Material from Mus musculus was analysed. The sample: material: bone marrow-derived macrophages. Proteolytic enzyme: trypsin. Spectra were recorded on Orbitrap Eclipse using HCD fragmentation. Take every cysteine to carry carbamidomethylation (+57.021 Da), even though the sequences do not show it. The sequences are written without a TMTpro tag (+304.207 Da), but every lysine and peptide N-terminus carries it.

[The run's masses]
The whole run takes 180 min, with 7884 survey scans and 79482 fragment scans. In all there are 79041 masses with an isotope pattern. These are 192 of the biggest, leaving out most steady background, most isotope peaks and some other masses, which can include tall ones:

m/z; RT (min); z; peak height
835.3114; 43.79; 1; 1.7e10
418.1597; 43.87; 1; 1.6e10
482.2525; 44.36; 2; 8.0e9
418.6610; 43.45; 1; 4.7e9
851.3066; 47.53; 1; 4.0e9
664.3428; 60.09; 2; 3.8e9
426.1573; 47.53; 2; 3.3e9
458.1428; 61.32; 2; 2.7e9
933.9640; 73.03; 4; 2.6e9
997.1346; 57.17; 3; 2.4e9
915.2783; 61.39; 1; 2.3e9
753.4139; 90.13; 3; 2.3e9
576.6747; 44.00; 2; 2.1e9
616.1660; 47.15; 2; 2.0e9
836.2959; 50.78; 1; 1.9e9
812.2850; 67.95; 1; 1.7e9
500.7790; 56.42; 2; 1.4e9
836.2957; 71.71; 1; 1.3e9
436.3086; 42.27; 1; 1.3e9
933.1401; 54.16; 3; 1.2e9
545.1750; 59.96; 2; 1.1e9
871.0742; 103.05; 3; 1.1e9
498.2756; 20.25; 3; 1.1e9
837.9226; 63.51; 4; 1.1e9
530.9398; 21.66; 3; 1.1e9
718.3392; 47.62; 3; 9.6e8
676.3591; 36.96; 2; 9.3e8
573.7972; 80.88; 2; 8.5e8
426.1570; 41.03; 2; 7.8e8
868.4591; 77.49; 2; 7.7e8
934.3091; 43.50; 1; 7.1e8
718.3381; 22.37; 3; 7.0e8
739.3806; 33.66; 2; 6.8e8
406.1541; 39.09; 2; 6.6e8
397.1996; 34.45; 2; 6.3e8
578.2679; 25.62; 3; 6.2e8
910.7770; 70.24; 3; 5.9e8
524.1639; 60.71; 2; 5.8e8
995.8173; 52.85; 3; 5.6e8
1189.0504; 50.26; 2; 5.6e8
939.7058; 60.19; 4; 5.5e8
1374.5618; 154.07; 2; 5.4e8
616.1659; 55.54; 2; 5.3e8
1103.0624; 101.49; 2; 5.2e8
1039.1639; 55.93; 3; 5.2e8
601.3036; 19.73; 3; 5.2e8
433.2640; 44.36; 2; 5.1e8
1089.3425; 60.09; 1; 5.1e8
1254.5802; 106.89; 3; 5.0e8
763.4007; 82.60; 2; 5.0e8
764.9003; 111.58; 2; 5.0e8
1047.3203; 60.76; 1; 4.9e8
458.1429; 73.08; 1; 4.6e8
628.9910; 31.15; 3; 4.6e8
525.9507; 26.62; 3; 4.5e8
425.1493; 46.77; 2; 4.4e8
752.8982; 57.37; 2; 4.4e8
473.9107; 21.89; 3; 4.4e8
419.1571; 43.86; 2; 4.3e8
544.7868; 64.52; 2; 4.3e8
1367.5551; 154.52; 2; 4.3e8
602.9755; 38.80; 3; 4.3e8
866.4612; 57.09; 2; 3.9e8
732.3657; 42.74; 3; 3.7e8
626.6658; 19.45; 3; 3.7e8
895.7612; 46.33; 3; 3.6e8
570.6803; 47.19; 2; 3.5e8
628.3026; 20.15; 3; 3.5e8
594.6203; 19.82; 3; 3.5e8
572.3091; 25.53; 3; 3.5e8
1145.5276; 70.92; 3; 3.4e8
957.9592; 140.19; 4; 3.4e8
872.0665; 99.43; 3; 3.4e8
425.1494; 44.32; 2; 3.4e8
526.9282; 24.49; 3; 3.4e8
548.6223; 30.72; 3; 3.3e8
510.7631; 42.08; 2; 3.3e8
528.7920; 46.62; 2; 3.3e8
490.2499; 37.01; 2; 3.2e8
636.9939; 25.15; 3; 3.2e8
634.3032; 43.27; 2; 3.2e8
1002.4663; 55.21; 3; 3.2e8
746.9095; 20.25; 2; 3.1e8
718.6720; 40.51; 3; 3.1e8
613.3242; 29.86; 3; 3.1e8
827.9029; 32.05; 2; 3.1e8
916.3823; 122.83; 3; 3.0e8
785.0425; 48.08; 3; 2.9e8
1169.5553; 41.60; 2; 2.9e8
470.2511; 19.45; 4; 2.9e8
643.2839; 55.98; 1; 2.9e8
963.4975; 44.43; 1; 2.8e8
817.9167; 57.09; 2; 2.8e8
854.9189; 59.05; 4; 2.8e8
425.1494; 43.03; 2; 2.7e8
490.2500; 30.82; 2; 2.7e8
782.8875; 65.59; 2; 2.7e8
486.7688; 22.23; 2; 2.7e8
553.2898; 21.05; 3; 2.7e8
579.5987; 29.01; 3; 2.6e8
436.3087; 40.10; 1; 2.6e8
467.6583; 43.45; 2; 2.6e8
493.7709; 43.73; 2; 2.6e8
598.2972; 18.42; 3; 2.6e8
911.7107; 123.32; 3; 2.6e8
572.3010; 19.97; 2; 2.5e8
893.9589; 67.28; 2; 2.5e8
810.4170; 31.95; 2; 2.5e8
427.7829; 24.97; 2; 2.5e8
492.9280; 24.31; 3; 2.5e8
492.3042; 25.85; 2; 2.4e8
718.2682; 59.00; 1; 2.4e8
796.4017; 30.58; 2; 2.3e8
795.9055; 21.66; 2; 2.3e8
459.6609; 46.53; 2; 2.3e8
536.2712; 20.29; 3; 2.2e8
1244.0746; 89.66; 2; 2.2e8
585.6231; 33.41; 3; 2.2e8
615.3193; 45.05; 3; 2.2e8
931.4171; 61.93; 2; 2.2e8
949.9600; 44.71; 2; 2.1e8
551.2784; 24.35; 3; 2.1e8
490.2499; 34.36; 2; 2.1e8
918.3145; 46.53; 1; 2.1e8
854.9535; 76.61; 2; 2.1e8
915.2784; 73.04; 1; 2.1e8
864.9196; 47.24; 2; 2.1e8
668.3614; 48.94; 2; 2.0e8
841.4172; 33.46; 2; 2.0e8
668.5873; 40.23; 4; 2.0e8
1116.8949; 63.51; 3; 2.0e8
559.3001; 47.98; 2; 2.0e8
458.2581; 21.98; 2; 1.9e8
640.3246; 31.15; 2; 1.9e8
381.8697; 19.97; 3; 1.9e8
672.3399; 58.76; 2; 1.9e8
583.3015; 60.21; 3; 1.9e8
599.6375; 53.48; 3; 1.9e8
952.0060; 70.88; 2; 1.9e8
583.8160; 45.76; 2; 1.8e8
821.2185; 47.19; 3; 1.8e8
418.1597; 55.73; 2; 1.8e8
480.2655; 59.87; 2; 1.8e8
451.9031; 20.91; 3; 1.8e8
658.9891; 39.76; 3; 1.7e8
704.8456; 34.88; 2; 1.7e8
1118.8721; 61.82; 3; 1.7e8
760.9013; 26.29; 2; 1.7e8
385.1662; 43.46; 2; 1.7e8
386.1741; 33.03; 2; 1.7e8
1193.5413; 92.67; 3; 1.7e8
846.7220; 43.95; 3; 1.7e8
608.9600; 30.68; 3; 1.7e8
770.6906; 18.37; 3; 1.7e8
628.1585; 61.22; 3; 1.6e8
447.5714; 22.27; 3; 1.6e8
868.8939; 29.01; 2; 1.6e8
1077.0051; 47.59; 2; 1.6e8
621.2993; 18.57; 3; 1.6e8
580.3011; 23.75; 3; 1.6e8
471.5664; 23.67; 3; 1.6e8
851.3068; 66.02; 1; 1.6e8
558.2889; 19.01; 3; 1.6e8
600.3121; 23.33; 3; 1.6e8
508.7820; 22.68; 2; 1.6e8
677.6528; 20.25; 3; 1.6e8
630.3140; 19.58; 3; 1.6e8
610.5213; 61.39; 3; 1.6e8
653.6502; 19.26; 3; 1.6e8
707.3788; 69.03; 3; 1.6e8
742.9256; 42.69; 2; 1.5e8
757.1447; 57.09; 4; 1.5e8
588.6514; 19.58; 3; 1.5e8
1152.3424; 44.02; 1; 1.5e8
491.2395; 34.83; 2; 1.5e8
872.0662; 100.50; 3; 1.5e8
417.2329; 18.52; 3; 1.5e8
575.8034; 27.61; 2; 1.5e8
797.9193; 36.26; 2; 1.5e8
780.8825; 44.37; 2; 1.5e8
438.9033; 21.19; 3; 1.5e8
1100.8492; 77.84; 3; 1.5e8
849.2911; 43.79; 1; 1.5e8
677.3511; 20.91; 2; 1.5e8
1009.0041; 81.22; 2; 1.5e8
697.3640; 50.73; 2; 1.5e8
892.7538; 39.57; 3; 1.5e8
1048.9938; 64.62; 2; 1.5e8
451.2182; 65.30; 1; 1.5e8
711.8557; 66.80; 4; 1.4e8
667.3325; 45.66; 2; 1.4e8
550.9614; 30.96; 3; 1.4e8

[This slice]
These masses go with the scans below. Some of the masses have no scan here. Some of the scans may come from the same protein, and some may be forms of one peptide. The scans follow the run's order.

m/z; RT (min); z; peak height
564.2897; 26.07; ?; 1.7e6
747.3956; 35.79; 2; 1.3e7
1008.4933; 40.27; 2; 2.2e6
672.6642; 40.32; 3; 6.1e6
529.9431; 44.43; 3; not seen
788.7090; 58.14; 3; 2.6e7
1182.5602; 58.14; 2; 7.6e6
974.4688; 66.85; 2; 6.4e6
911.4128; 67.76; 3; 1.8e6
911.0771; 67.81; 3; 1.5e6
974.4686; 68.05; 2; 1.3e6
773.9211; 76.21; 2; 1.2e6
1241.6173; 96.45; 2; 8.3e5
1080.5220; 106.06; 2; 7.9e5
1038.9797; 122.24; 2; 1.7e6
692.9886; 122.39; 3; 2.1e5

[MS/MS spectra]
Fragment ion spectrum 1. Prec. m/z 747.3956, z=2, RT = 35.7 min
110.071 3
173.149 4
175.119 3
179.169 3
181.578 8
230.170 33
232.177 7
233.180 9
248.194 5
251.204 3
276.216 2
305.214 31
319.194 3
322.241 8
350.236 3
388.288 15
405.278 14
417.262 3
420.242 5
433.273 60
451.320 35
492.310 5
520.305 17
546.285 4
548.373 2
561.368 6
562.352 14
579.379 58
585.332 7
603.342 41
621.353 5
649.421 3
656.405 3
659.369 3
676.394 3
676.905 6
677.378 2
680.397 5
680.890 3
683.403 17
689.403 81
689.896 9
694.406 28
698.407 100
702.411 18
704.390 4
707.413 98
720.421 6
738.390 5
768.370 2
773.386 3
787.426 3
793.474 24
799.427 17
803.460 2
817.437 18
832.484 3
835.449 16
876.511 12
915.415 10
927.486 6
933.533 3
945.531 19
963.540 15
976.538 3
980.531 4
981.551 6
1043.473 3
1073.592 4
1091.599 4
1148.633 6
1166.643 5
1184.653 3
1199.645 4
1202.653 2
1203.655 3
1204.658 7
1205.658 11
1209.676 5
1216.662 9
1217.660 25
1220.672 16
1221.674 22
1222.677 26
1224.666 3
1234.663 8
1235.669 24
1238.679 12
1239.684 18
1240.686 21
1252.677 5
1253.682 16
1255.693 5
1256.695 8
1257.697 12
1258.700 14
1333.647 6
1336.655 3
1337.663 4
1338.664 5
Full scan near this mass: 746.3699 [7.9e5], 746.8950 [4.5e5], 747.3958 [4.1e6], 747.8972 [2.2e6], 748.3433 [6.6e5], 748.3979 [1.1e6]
Rank 1: QST(ph)VDQK
Estimated probability: 99%
From: non-specific serine/threonine protein kinase (Map4k4, A0A0A6YWM8)
Annotated peaks: 451.32 -> y1; 579.38 -> y2; 694.41 -> y3; 793.47 -> y4; 433.27 -> b1; 520.31 -> b2; 915.42 -> b5; 1043.47 -> b6; 561.37 -> y2-H2O; 562.35 -> y2-NH3; 676.39 -> y3-H2O; 677.38 -> y3-NH3; 876.51 -> y5-H3PO4; 963.54 -> y6-H3PO4; 603.34 -> b3-H3PO4; 702.41 -> b4-H3PO4; 817.44 -> b5-H3PO4; 405.28 -> a1; 492.31 -> a2; 698.41 -> parent-H3PO4^2; 738.39 -> parent-H2O^2; 305.21 -> whole tag

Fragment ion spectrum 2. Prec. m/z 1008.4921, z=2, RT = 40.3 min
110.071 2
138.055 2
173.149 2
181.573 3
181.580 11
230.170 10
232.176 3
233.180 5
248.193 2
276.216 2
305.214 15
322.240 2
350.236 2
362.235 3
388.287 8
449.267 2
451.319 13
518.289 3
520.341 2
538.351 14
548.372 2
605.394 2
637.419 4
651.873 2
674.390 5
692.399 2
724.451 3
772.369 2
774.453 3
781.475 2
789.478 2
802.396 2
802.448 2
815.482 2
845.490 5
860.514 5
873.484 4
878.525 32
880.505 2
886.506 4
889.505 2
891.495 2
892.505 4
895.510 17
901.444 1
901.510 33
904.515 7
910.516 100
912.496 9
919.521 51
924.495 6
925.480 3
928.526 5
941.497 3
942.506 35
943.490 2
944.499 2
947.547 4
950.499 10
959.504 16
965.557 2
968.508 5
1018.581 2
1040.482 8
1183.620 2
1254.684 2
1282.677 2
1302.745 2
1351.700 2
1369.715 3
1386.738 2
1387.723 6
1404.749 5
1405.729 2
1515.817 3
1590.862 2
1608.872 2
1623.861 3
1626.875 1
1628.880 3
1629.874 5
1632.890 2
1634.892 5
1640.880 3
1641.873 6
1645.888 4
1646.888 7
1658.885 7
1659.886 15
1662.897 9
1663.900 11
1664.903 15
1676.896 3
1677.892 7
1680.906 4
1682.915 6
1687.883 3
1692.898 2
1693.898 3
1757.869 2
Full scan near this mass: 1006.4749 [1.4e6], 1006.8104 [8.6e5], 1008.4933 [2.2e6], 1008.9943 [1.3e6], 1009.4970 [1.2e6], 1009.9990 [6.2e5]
Rank 1: GSS(ph)RQAS(ph)PGSVSK
Estimated probability: 95%
From: Insulin-like growth factor 2 mRNA-binding protein 3 (Igf2bp3, Q9CPN8)
Annotated peaks: 451.32 -> y1; 538.35 -> y2; 637.42 -> y3; 724.45 -> y4; 781.48 -> y5; 878.53 -> y6; 362.24 -> b1; 449.27 -> b2; 772.37 -> b4; 520.34 -> y2-H2O; 860.51 -> y6-H2O; 947.55 -> y7-H3PO4; 1018.58 -> y8-H3PO4; 1302.75 -> y10-H3PO4; 651.87 -> y10-H3PO4^2; 518.29 -> b3-H3PO4; 674.39 -> b4-H3PO4; 802.45 -> b5-H3PO4; 873.48 -> b6-H3PO4; 1040.48 -> b7-H3PO4; 959.50 -> parent-H3PO4^2; 305.21 -> whole tag

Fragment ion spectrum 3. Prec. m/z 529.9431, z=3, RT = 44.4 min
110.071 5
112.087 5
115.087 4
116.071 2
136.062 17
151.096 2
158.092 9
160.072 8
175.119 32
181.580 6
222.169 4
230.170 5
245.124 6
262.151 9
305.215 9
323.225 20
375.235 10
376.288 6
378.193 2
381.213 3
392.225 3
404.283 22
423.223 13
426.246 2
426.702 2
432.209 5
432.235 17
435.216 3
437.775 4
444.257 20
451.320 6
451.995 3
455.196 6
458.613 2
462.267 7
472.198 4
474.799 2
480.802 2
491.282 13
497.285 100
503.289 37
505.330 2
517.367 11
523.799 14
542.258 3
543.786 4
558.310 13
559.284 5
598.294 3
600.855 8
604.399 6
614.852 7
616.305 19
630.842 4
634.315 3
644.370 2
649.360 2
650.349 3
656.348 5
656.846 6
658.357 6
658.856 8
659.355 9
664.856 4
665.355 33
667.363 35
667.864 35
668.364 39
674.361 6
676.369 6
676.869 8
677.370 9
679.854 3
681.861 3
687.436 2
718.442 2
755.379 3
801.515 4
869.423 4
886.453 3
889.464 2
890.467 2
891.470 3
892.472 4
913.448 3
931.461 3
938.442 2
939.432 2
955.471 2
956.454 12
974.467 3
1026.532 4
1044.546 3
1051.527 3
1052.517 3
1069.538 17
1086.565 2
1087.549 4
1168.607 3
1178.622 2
Rank 1: VLSNRGDS(ph)LSR
Estimated probability: 99%
From: Cdc42-interacting protein 4 (Trip10, Q8CJ53)
Annotated peaks: 175.12 -> y1; 262.15 -> y2; 375.24 -> y3; 404.28 -> b1; 517.37 -> b2; 604.40 -> b3; 718.44 -> b4; 437.78 -> b5^2; 523.80 -> b7^2; 158.09 -> y1-NH3; 245.12 -> y2-NH3; 444.26 -> y4-H3PO4; 559.28 -> y5-H3PO4; 616.31 -> y6-H3PO4; 886.45 -> y8-H3PO4; 1086.57 -> y10-H3PO4; 543.79 -> y10-H3PO4^2; 558.31 -> b8-H3PO4^2; 598.29 -> b8-H2O^2; 614.85 -> b9-H3PO4^2; 376.29 -> a1; 497.29 -> parent-H3PO4^3; 112.09 -> immonium R-NH3; 305.22 -> whole tag

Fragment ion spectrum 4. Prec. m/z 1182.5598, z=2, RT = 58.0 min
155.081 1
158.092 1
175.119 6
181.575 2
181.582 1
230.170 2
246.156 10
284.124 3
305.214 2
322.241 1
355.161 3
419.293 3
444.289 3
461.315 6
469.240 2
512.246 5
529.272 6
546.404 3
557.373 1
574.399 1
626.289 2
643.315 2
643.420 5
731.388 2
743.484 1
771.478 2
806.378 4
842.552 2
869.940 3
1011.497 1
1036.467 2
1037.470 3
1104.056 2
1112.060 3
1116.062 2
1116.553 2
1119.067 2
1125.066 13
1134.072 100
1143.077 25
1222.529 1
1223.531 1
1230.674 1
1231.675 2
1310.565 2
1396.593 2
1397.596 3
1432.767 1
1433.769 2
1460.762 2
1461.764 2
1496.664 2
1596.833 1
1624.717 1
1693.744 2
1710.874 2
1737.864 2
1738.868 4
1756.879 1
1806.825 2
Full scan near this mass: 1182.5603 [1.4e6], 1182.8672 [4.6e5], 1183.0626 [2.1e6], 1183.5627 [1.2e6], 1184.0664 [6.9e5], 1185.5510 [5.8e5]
Rank 1: RIS(ph)QVSSGETEYNPGEAR
Estimated probability: 99%
From: Neurobeachin-like protein 2 (Nbeal2, Q6ZQA0)
Annotated peaks: 175.12 -> y1; 246.16 -> y2; 529.27 -> y5; 643.32 -> y6; 806.38 -> y7; 1036.47 -> y9; 1222.53 -> y11; 1396.59 -> y13; 461.32 -> b1; 574.40 -> b2; 158.09 -> y1-NH3; 512.25 -> y5-NH3; 626.29 -> y6-NH3; 557.37 -> b2-NH3; 643.42 -> b3-H3PO4; 771.48 -> b4-H3PO4; 1230.67 -> b9-H3PO4; 1460.76 -> b11-H3PO4; 1737.86 -> b13-H3PO4; 546.40 -> a2; 284.12 -> PGE internal; 355.16 -> PGEA internal; 305.21 -> whole tag; 1037.47 -> y9 iso1; 1223.53 -> y11 iso1; 1231.68 -> b9-H3PO4 iso1; 1397.60 -> y13 iso1; 1461.76 -> b11-H3PO4 iso1

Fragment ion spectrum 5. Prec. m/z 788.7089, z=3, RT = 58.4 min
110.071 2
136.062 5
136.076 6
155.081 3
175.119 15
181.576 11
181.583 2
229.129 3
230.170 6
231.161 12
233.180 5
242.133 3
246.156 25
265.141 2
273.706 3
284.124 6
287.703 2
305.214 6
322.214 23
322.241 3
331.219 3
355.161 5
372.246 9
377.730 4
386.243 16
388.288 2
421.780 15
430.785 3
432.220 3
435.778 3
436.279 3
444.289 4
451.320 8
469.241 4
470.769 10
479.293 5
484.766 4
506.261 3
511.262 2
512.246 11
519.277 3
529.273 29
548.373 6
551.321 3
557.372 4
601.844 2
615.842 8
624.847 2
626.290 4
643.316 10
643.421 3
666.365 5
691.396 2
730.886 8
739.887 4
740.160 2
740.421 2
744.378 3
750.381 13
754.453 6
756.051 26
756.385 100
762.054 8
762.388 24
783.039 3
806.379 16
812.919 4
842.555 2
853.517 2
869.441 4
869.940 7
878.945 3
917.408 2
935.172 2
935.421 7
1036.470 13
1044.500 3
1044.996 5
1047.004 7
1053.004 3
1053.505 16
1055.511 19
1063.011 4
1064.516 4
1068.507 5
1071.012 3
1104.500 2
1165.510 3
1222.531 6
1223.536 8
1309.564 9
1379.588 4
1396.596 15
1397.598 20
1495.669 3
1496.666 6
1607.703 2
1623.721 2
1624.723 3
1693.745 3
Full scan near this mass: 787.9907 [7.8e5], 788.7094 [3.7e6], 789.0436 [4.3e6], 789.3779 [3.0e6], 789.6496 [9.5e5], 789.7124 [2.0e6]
Same neutral mass as scan 4, in a different charge state and at about the same time. The peaks in common include that scan's y1, y2, y5, y6, y7, y9, y11 and y13.
Rank 1: RIS(ph)QVSSGETEYNPGEAR
Estimated probability: 99%
From: Neurobeachin-like protein 2 (Nbeal2, Q6ZQA0)
Annotated peaks: 175.12 -> y1; 246.16 -> y2; 432.22 -> y4; 529.27 -> y5; 265.14 -> y5^2; 643.32 -> y6; 806.38 -> y7; 935.42 -> y8; 1036.47 -> y9; 1165.51 -> y10; 1222.53 -> y11; 1309.56 -> y12; 1396.60 -> y13; 1495.67 -> y14; 1623.72 -> y15; 231.16 -> b1^2; 287.70 -> b2^2; 484.77 -> b5^2; 229.13 -> y2-NH3; 511.26 -> y5-H2O; 512.25 -> y5-NH3; 626.29 -> y6-NH3; 917.41 -> y8-H2O; 557.37 -> b2-NH3; 643.42 -> b3-H3PO4; 322.21 -> b3-H3PO4^2; 386.24 -> b4-H3PO4^2; 435.78 -> b5-H3PO4^2; 479.29 -> b6-H3PO4^2; 519.28 -> b6-H2O^2; 551.32 -> b8-H3PO4^2; 615.84 -> b9-H3PO4^2; 666.37 -> b10-H3PO4^2; 730.89 -> b11-H3PO4^2; 756.05 -> parent-H3PO4^3; 783.04 -> parent-NH3^3; 155.08 -> PG internal; 284.12 -> PGE internal; 355.16 -> PGEA internal; 136.08 -> immonium Y; 305.21 -> whole tag; 1223.54 -> y11 iso1; 1397.60 -> y13 iso1; 1624.72 -> y15 iso1

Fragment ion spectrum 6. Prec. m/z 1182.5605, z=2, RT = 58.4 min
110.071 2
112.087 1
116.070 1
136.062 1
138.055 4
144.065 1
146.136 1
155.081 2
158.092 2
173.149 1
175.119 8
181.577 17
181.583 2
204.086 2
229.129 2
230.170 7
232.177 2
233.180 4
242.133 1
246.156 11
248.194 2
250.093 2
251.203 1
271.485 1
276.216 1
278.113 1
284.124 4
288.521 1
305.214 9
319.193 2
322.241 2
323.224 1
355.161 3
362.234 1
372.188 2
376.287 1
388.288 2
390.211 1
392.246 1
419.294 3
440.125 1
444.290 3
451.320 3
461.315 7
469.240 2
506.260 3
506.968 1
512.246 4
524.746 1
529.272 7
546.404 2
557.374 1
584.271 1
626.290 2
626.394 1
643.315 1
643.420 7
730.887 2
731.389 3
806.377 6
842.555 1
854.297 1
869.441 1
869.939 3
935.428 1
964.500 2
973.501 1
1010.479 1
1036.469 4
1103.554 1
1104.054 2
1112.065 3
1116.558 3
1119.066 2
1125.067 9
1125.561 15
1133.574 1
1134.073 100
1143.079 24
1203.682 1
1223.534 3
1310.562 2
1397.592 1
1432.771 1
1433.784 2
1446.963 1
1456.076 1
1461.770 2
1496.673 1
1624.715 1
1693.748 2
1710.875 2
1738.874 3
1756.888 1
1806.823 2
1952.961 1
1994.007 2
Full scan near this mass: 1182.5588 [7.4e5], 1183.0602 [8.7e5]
Rank 1: RIS(ph)QVSSGETEYNPGEAR
Estimated probability: 40%
Not ruled out: RISQVSS(ph)GETEYNPGEAR 30%; RISQVS(ph)SGETEYNPGEAR 30%
The site of the modification is ambiguous.
From: Neurobeachin-like protein 2 (Nbeal2, Q6ZQA0)
Annotated peaks for the first candidate: 175.12 -> y1; 246.16 -> y2; 529.27 -> y5; 643.32 -> y6; 806.38 -> y7; 935.43 -> y8; 1036.47 -> y9; 461.32 -> b1; 158.09 -> y1-NH3; 229.13 -> y2-NH3; 512.25 -> y5-NH3; 626.29 -> y6-NH3; 557.37 -> b2-NH3; 643.42 -> b3-H3PO4; 1125.56 -> b7-NH3; 730.89 -> b11-H3PO4^2; 546.40 -> a2; 1133.57 -> parent-H3PO4^2; 284.12 -> PGE internal; 355.16 -> PGEA internal; 112.09 -> immonium R-NH3; 305.21 -> whole tag; 731.39 -> b11-H3PO4^2 iso1

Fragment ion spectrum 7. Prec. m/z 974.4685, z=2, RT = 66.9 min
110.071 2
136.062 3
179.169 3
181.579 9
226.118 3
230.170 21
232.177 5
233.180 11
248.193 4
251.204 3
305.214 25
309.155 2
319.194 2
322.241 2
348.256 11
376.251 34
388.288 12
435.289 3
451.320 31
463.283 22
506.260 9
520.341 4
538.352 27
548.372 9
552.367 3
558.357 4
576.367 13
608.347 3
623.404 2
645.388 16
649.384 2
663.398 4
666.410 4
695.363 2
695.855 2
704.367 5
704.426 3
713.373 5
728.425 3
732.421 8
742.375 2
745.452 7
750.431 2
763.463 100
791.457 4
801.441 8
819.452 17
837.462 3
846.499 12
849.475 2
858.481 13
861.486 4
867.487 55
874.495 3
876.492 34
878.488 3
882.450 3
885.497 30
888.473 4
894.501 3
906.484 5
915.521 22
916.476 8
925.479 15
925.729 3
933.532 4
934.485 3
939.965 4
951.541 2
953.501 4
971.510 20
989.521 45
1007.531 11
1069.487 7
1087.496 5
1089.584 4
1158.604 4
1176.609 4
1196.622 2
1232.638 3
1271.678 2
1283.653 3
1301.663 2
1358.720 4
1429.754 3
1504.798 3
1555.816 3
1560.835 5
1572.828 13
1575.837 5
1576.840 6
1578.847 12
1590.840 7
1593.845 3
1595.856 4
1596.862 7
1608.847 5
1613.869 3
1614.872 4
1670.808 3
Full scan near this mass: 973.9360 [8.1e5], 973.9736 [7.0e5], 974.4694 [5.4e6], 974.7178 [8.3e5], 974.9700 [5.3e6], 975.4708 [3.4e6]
Rank 1: ASLSSS(ph)ST(ph)PQSK
Estimated probability: 55%
Not ruled out: ASLSSSS(ph)T(ph)PQSK 40%
The site of the modification is ambiguous.
From: Disabled homolog 2 (Dab2, P98078)
Annotated peaks for the first candidate: 451.32 -> y1; 538.35 -> y2; 666.41 -> y3; 763.46 -> y4; 376.25 -> b1; 463.28 -> b2; 576.37 -> b3; 663.40 -> b4; 750.43 -> b5; 520.34 -> y2-H2O; 649.38 -> y3-NH3; 745.45 -> y4-H2O; 846.50 -> y5-H3PO4; 933.53 -> y6-H3PO4; 558.36 -> b3-H2O; 645.39 -> b4-H2O; 732.42 -> b5-H2O; 819.45 -> b6-H3PO4; 906.48 -> b7-H3PO4; 1087.50 -> b8-H3PO4; 348.26 -> a1; 435.29 -> a2; 548.37 -> a3; 925.48 -> parent-H3PO4^2; 305.21 -> whole tag

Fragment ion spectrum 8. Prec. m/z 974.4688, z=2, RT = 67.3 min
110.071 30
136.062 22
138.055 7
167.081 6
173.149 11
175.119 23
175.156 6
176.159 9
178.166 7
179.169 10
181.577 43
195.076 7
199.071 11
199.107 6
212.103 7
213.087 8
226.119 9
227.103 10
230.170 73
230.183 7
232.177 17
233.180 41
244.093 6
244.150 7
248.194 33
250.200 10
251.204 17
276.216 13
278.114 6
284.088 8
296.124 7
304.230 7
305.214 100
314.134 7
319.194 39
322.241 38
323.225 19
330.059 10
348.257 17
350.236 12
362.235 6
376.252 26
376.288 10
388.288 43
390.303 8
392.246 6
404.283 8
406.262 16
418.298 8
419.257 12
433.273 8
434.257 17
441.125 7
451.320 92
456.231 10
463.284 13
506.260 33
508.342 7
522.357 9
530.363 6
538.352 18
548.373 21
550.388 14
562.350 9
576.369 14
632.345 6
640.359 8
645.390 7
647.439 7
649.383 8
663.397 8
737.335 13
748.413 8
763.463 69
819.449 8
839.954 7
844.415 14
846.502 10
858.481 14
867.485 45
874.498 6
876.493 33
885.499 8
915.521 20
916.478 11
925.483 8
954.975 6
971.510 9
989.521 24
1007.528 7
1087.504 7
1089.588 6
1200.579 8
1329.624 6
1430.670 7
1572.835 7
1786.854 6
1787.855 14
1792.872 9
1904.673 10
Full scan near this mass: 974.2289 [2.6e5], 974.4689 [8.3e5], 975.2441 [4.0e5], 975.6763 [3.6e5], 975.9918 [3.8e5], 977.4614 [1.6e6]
Rank 1: ASLSS(ph)SST(ph)PQSK
Estimated probability: 45%
Not ruled out: ASLSSS(ph)ST(ph)PQSK 25%; ASLSSSS(ph)T(ph)PQSK 15%
The site of the modification is ambiguous.
From: Disabled homolog 2 (Dab2, P98078)
Annotated peaks for the first candidate: 451.32 -> y1; 538.35 -> y2; 763.46 -> y4; 376.25 -> b1; 463.28 -> b2; 576.37 -> b3; 663.40 -> b4; 649.38 -> y3-NH3; 846.50 -> y5-H3PO4; 645.39 -> b4-H2O; 819.45 -> b6-H3PO4; 1087.50 -> b8-H3PO4; 348.26 -> a1; 548.37 -> a3; 925.48 -> parent-H3PO4^2; 305.21 -> whole tag

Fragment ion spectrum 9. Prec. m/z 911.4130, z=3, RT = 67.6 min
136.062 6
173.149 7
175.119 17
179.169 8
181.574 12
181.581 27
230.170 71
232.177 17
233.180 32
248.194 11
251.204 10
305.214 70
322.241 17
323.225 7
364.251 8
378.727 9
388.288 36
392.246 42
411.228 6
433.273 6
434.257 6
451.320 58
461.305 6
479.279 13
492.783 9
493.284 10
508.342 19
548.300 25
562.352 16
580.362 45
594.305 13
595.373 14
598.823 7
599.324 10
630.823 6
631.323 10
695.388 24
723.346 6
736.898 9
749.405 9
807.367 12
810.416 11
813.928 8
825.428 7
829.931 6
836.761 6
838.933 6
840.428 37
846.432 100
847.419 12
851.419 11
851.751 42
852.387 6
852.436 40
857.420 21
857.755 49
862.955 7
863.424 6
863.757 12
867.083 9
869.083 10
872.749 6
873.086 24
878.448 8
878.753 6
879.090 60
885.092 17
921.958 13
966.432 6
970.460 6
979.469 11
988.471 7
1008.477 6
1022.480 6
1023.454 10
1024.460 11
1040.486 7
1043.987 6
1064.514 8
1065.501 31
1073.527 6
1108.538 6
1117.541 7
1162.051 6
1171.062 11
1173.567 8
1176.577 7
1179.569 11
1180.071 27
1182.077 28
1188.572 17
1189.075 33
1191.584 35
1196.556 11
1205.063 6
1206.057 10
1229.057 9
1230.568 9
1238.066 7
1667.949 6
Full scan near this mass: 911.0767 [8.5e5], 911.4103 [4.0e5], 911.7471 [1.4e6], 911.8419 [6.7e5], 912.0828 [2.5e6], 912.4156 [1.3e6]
Rank 1: SSDEENGPPSS(ph)PDLDRIAASM(ox)R selected as M+1
Estimated probability: 55%
Not ruled out: SSDEENGPPS(ph)SPDLDRIAASM(ox)R selected as M+1 20%; another sequence or form 25%
The site of the modification is ambiguous.
From: Proline-rich AKT1 substrate 1 (Akt1s1, Q9D1F4), if the peptide is right
Annotated peaks for the first candidate: 175.12 -> y1; 630.82 -> y11^2; 392.25 -> b1; 479.28 -> b2; 594.31 -> b3; 723.35 -> b4; 852.39 -> b5; 966.43 -> b6; 1023.45 -> b7; 598.82 -> y11-CH4SO^2; 364.25 -> a1; 305.21 -> whole tag; 599.32 -> y11-CH4SO^2 iso1; 631.32 -> y11^2 iso1; 1024.46 -> b7 iso1

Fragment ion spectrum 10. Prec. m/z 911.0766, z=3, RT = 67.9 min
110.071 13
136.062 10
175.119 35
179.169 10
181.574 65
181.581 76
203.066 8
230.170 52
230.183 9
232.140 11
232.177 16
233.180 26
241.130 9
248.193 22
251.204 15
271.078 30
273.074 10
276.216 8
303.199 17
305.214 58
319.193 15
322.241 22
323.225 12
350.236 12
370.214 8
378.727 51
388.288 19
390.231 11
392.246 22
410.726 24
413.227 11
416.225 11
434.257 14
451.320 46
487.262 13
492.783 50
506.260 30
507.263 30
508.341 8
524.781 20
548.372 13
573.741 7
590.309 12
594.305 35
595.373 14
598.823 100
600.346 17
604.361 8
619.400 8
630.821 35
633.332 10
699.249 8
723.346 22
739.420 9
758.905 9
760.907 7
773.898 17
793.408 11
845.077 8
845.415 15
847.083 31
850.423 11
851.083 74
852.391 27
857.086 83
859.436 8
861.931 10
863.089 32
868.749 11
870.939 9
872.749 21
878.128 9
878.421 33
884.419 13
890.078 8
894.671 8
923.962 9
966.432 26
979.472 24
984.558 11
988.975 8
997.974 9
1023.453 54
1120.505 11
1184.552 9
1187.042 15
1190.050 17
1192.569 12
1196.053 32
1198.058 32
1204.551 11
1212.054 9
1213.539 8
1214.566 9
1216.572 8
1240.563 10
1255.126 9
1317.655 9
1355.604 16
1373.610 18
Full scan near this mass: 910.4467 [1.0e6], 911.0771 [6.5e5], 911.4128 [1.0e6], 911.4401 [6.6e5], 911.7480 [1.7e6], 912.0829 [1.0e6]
Rank 1: SSDEENGPPSS(ph)PDLDRIAASM(ox)R
Estimated probability: 85%
Not ruled out: SSDEENGPPS(ph)SPDLDRIAASM(ox)R 15%
The site of the modification is ambiguous.
From: Proline-rich AKT1 substrate 1 (Akt1s1, Q9D1F4)
Annotated peaks for the first candidate: 175.12 -> y1; 410.73 -> y7^2; 524.78 -> y9^2; 630.82 -> y11^2; 392.25 -> b1; 594.31 -> b3; 723.35 -> b4; 852.39 -> b5; 966.43 -> b6; 1023.45 -> b7; 1120.51 -> b8; 416.23 -> y4-CH4SO; 487.26 -> y5-CH4SO; 600.35 -> y6-CH4SO; 378.73 -> y7-CH4SO^2; 984.56 -> y9-CH4SO; 492.78 -> y9-CH4SO^2; 598.82 -> y11-CH4SO^2; 1373.61 -> b11-H3PO4; 878.42 -> parent-H3PO4^3; 305.21 -> whole tag

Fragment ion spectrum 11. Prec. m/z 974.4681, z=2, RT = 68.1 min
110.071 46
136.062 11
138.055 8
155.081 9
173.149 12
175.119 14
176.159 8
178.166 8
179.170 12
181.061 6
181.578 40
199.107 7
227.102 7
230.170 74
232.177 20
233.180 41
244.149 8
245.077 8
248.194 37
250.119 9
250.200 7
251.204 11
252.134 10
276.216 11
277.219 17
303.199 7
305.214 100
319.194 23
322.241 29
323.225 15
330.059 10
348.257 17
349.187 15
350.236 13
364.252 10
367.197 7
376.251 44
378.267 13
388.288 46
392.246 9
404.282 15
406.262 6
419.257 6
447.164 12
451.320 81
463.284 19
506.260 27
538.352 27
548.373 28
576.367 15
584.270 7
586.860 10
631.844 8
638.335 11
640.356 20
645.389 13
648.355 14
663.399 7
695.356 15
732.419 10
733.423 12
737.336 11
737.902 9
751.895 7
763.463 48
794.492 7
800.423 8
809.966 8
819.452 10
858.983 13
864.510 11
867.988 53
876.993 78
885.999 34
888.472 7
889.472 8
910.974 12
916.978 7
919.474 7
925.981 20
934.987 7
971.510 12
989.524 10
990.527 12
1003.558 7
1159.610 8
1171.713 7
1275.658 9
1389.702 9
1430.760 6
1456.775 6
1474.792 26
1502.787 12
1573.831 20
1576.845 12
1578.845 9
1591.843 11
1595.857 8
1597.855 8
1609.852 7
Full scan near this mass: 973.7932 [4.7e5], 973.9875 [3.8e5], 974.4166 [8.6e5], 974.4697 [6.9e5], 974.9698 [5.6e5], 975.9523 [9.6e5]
Rank 1: ASLSS(ph)SS(ph)TPQSK
Estimated probability: 35%
Not ruled out: ASLSSS(ph)S(ph)TPQSK 20%; ASLSS(ph)SST(ph)PQSK 15%; ASLSSS(ph)ST(ph)PQSK 10%; another sequence or form 20%
The site of the modification is ambiguous.
From: Disabled homolog 2 (Dab2, P98078)
Annotated peaks for the first candidate: 451.32 -> y1; 538.35 -> y2; 763.46 -> y4; 864.51 -> y5; 376.25 -> b1; 463.28 -> b2; 576.37 -> b3; 663.40 -> b4; 645.39 -> b4-H2O; 732.42 -> b5-H3PO4; 819.45 -> b6-H3PO4; 348.26 -> a1; 548.37 -> a3; 305.21 -> whole tag

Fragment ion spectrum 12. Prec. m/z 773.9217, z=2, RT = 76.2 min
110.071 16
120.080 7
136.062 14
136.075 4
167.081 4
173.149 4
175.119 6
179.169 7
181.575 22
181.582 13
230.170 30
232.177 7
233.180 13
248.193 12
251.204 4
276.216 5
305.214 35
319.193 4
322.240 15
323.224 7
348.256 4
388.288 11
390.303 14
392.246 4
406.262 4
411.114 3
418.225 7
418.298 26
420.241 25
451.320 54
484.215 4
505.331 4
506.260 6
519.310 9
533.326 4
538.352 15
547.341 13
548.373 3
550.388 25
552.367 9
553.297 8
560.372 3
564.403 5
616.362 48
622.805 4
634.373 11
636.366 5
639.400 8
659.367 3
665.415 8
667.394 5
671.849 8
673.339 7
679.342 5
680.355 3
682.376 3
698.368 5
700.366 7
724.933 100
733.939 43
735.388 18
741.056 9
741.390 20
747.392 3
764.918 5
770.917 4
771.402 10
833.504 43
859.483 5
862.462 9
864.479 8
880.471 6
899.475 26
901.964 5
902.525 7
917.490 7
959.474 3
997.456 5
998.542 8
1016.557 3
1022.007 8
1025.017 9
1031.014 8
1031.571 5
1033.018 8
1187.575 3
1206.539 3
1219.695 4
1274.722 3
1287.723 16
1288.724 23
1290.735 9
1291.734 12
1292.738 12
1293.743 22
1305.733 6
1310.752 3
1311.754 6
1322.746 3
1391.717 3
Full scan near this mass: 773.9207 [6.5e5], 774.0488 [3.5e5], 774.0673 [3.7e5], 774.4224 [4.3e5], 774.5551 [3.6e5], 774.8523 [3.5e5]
Rank 1: LES(ph)PADVK
Estimated probability: 99%
From: Neurobeachin-like protein 2 (Nbeal2, Q6ZQA0)
Annotated peaks: 451.32 -> y1; 550.39 -> y2; 665.42 -> y3; 833.50 -> y5; 418.30 -> b1; 547.34 -> b2; 997.46 -> b6; 902.53 -> y6-H3PO4; 1031.57 -> y7-H3PO4; 616.36 -> b3-H3PO4; 899.48 -> b6-H3PO4; 998.54 -> b7-H3PO4; 390.30 -> a1; 724.93 -> parent-H3PO4^2; 764.92 -> parent-H2O^2; 305.21 -> whole tag

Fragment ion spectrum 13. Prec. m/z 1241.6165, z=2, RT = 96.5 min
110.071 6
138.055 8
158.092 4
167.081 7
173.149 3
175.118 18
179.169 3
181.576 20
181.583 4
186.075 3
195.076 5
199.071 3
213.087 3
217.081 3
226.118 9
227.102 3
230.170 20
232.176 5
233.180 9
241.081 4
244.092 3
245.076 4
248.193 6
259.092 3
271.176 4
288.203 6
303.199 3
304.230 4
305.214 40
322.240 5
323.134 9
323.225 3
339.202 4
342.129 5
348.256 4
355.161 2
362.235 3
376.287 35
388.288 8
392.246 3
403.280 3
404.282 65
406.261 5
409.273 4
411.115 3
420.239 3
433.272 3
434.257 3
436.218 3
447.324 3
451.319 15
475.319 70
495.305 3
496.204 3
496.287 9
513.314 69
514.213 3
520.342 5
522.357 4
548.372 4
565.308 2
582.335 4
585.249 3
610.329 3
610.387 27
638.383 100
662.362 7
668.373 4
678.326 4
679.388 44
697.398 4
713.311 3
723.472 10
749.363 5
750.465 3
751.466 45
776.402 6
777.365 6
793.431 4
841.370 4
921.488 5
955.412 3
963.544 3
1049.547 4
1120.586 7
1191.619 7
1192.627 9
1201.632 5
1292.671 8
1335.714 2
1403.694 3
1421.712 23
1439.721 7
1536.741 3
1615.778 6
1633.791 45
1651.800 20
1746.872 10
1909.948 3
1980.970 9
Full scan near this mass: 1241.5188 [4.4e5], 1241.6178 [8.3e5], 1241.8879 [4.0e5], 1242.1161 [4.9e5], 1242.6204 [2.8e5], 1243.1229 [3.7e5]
Rank 1: VAYIPDETAAQQNPS(ph)PQLR
Estimated probability: 99%
From: Insulin-like growth factor 2 mRNA-binding protein 3 (Igf2bp3, Q9CPN8)
Annotated peaks: 175.12 -> y1; 288.20 -> y2; 513.31 -> y4; 777.37 -> y6; 404.28 -> b1; 475.32 -> b2; 638.38 -> b3; 751.47 -> b4; 963.54 -> b6; 1335.71 -> b10; 158.09 -> y1-NH3; 271.18 -> y2-NH3; 495.31 -> y4-H2O; 496.29 -> y4-NH3; 582.34 -> y5-H3PO4; 679.39 -> y6-H3PO4; 793.43 -> y7-H3PO4; 921.49 -> y8-H3PO4; 1049.55 -> y9-H3PO4; 1120.59 -> y10-H3PO4; 1191.62 -> y11-H3PO4; 1292.67 -> y12-H3PO4; 1421.71 -> y13-H3PO4; 1536.74 -> y14-H3PO4; 1633.79 -> y15-H3PO4; 1746.87 -> y16-H3PO4; 1909.95 -> y17-H3PO4; 1980.97 -> y18-H3PO4; 376.29 -> a1; 447.32 -> a2; 610.39 -> a3; 723.47 -> a4; 1192.63 -> parent-H3PO4^2; 213.09 -> PD internal; 217.08 -> DE-CO internal; 226.12 -> PQ internal; 245.08 -> DE internal; 339.20 -> PQL internal; 342.13 -> PDE internal; 514.21 -> PDETA internal; 585.25 -> PDETAA internal; 305.21 -> whole tag

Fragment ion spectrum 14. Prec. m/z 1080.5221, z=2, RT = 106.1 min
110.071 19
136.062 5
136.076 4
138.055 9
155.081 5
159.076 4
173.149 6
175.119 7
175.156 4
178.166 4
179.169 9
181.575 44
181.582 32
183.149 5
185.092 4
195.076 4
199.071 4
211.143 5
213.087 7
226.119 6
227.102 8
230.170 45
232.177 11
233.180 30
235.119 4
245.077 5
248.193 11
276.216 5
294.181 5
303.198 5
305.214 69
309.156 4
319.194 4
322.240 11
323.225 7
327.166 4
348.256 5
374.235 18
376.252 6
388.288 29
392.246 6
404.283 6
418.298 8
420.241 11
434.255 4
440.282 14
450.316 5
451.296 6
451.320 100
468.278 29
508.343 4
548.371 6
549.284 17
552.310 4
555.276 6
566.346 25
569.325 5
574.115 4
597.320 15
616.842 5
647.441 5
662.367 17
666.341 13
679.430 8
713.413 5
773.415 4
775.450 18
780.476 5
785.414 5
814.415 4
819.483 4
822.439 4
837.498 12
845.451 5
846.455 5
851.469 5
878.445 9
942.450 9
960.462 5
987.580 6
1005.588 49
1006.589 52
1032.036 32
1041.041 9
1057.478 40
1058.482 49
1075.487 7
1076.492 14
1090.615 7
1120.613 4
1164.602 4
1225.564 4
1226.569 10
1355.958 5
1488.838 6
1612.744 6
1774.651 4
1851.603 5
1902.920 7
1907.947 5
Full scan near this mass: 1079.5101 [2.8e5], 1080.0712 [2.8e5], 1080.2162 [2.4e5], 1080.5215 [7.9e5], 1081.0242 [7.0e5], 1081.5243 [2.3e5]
Rank 1: YES(ph)FEDPAGTIDK
Estimated probability: 99%
From: Neurobeachin-like protein 2 (Nbeal2, Q6ZQA0)
Annotated peaks: 451.32 -> y1; 566.35 -> y2; 679.43 -> y3; 780.48 -> y4; 837.50 -> y5; 1005.59 -> y7; 1120.61 -> y8; 468.28 -> b1; 597.32 -> b2; 819.48 -> y5-H2O; 987.58 -> y7-H2O; 666.34 -> b3-H3PO4; 942.45 -> b5-H3PO4; 1057.48 -> b6-H3PO4; 1225.56 -> b8-H3PO4; 440.28 -> a1; 569.33 -> a2; 226.12 -> PAG internal; 327.17 -> PAGT internal; 555.28 -> PAGTID internal; 136.08 -> immonium Y; 305.21 -> whole tag; 1006.59 -> y7 iso1; 1058.48 -> b6-H3PO4 iso1

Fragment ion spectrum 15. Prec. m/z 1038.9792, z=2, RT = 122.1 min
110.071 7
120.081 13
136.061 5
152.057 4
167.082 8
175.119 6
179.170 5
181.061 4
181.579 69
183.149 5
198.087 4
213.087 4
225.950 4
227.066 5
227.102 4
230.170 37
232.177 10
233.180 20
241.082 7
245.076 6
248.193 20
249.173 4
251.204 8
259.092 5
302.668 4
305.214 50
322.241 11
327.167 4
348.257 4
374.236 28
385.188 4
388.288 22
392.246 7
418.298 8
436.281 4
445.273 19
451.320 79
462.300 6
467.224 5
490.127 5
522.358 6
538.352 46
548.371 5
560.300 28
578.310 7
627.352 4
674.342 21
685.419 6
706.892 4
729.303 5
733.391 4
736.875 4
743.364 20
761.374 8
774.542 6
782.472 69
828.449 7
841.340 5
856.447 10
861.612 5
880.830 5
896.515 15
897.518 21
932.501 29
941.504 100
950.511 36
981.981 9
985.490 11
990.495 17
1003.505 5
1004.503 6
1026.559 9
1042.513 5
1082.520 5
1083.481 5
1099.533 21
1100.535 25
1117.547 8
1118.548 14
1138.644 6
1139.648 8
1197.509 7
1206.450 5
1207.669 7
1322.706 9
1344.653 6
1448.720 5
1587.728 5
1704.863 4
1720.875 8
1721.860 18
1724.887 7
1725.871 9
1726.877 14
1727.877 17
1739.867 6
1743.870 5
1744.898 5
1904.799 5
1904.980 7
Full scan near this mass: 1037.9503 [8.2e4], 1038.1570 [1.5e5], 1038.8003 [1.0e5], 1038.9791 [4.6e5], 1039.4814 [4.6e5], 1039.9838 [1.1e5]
Rank 1: S(ph)ADNS(ph)LENPFSK
Estimated probability: 99%
From: Disabled homolog 2 (Dab2, P98078)
Annotated peaks: 451.32 -> y1; 538.35 -> y2; 685.42 -> y3; 782.47 -> y4; 896.52 -> y5; 1138.64 -> y7; 1207.67 -> y8-H3PO4; 1587.73 -> y11-H2O; 445.27 -> b2-H3PO4; 560.30 -> b3-H3PO4; 674.34 -> b4-H3PO4; 841.34 -> b5-H3PO4; 1197.51 -> b8-H3PO4; 120.08 -> immonium F; 305.21 -> whole tag; 1139.65 -> y7 iso1

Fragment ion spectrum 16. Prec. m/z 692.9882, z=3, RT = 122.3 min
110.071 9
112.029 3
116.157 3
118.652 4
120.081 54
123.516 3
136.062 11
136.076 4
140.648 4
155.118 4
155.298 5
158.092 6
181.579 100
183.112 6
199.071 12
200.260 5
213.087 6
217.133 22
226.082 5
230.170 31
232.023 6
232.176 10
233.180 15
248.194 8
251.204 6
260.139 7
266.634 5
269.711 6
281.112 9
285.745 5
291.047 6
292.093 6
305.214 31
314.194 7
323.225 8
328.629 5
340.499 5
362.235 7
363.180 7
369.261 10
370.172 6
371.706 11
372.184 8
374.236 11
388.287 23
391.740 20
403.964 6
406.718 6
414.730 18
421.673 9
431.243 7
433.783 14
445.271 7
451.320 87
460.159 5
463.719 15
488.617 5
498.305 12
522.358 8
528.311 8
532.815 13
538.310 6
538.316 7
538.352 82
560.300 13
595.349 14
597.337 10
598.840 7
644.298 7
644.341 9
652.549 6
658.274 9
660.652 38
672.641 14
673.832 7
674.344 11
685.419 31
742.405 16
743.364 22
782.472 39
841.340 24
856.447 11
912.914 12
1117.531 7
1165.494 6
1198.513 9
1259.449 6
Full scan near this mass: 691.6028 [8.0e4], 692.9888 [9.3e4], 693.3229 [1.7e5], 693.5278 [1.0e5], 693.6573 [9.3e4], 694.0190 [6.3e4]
Same neutral mass as scan 15, at another charge and at about the same time. The peaks in common include that scan's y1, y2, y3 and y4.
Rank 1: S(ph)ADNS(ph)LENPFSK
Estimated probability: 99%
From: Disabled homolog 2 (Dab2, P98078)
Annotated peaks: 451.32 -> y1; 538.35 -> y2; 685.42 -> y3; 782.47 -> y4; 391.74 -> y4^2; 658.27 -> b3; 445.27 -> b2-H3PO4; 560.30 -> b3-H3PO4; 674.34 -> b4-H3PO4; 841.34 -> b5-H3PO4; 120.08 -> immonium F; 305.21 -> whole tag

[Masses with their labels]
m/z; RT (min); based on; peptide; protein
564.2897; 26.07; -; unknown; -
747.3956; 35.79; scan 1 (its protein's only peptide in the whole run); QST(ph)VDQK; Map4k4 (rests on one peptide)
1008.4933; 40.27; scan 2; GSS(ph)RQAS(ph)PGSVSK; Igf2bp3
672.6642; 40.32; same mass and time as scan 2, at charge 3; GSS(ph)RQAS(ph)PGSVSK; Igf2bp3
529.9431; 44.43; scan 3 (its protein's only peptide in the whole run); VLSNRGDS(ph)LSR; Trip10 (rests on one peptide)
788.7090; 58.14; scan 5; RIS(ph)QVSSGETEYNPGEAR; Nbeal2
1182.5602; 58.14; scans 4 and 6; RIS(ph)QVSSGETEYNPGEAR; Nbeal2
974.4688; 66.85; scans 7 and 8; ASLSSS(ph)ST(ph)PQSK (site uncertain); Dab2
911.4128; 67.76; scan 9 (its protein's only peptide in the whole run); SSDEENGPPSS(ph)PDLDRIAASM(ox)R selected as M+1 (uncertain); Akt1s1, if the peptide is right (rests on one peptide)
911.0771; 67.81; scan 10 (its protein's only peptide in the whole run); SSDEENGPPSS(ph)PDLDRIAASM(ox)R (site uncertain); Akt1s1 (rests on one peptide)
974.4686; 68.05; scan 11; ASLSS(ph)SS(ph)TPQSK (site uncertain); Dab2
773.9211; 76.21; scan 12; LES(ph)PADVK; Nbeal2
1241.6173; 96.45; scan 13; VAYIPDETAAQQNPS(ph)PQLR; Igf2bp3
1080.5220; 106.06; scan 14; YES(ph)FEDPAGTIDK; Nbeal2
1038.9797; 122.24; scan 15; S(ph)ADNS(ph)LENPFSK; Dab2
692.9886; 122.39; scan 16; S(ph)ADNS(ph)LENPFSK; Dab2

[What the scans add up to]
- Scans 2 and 13: 2 peptides of Insulin-like growth factor 2 mRNA-binding protein 3 (Igf2bp3, Q9CPN8). These scans cover residues 151-169 and 178-190 of its 579 residues.
- Scans 4, 5, 6, 12 and 14: 3 peptides of Neurobeachin-like protein 2 (Nbeal2, Q6ZQA0). These scans cover residues 2129-2141, 2194-2201 and 2725-2742 of its 2742 residues.
- Scans 7, 8, 11, 15 and 16: 2 peptides of Disabled homolog 2 (Dab2, P98078). These scans cover residues 322-333 and 727-738 of its 766 residues.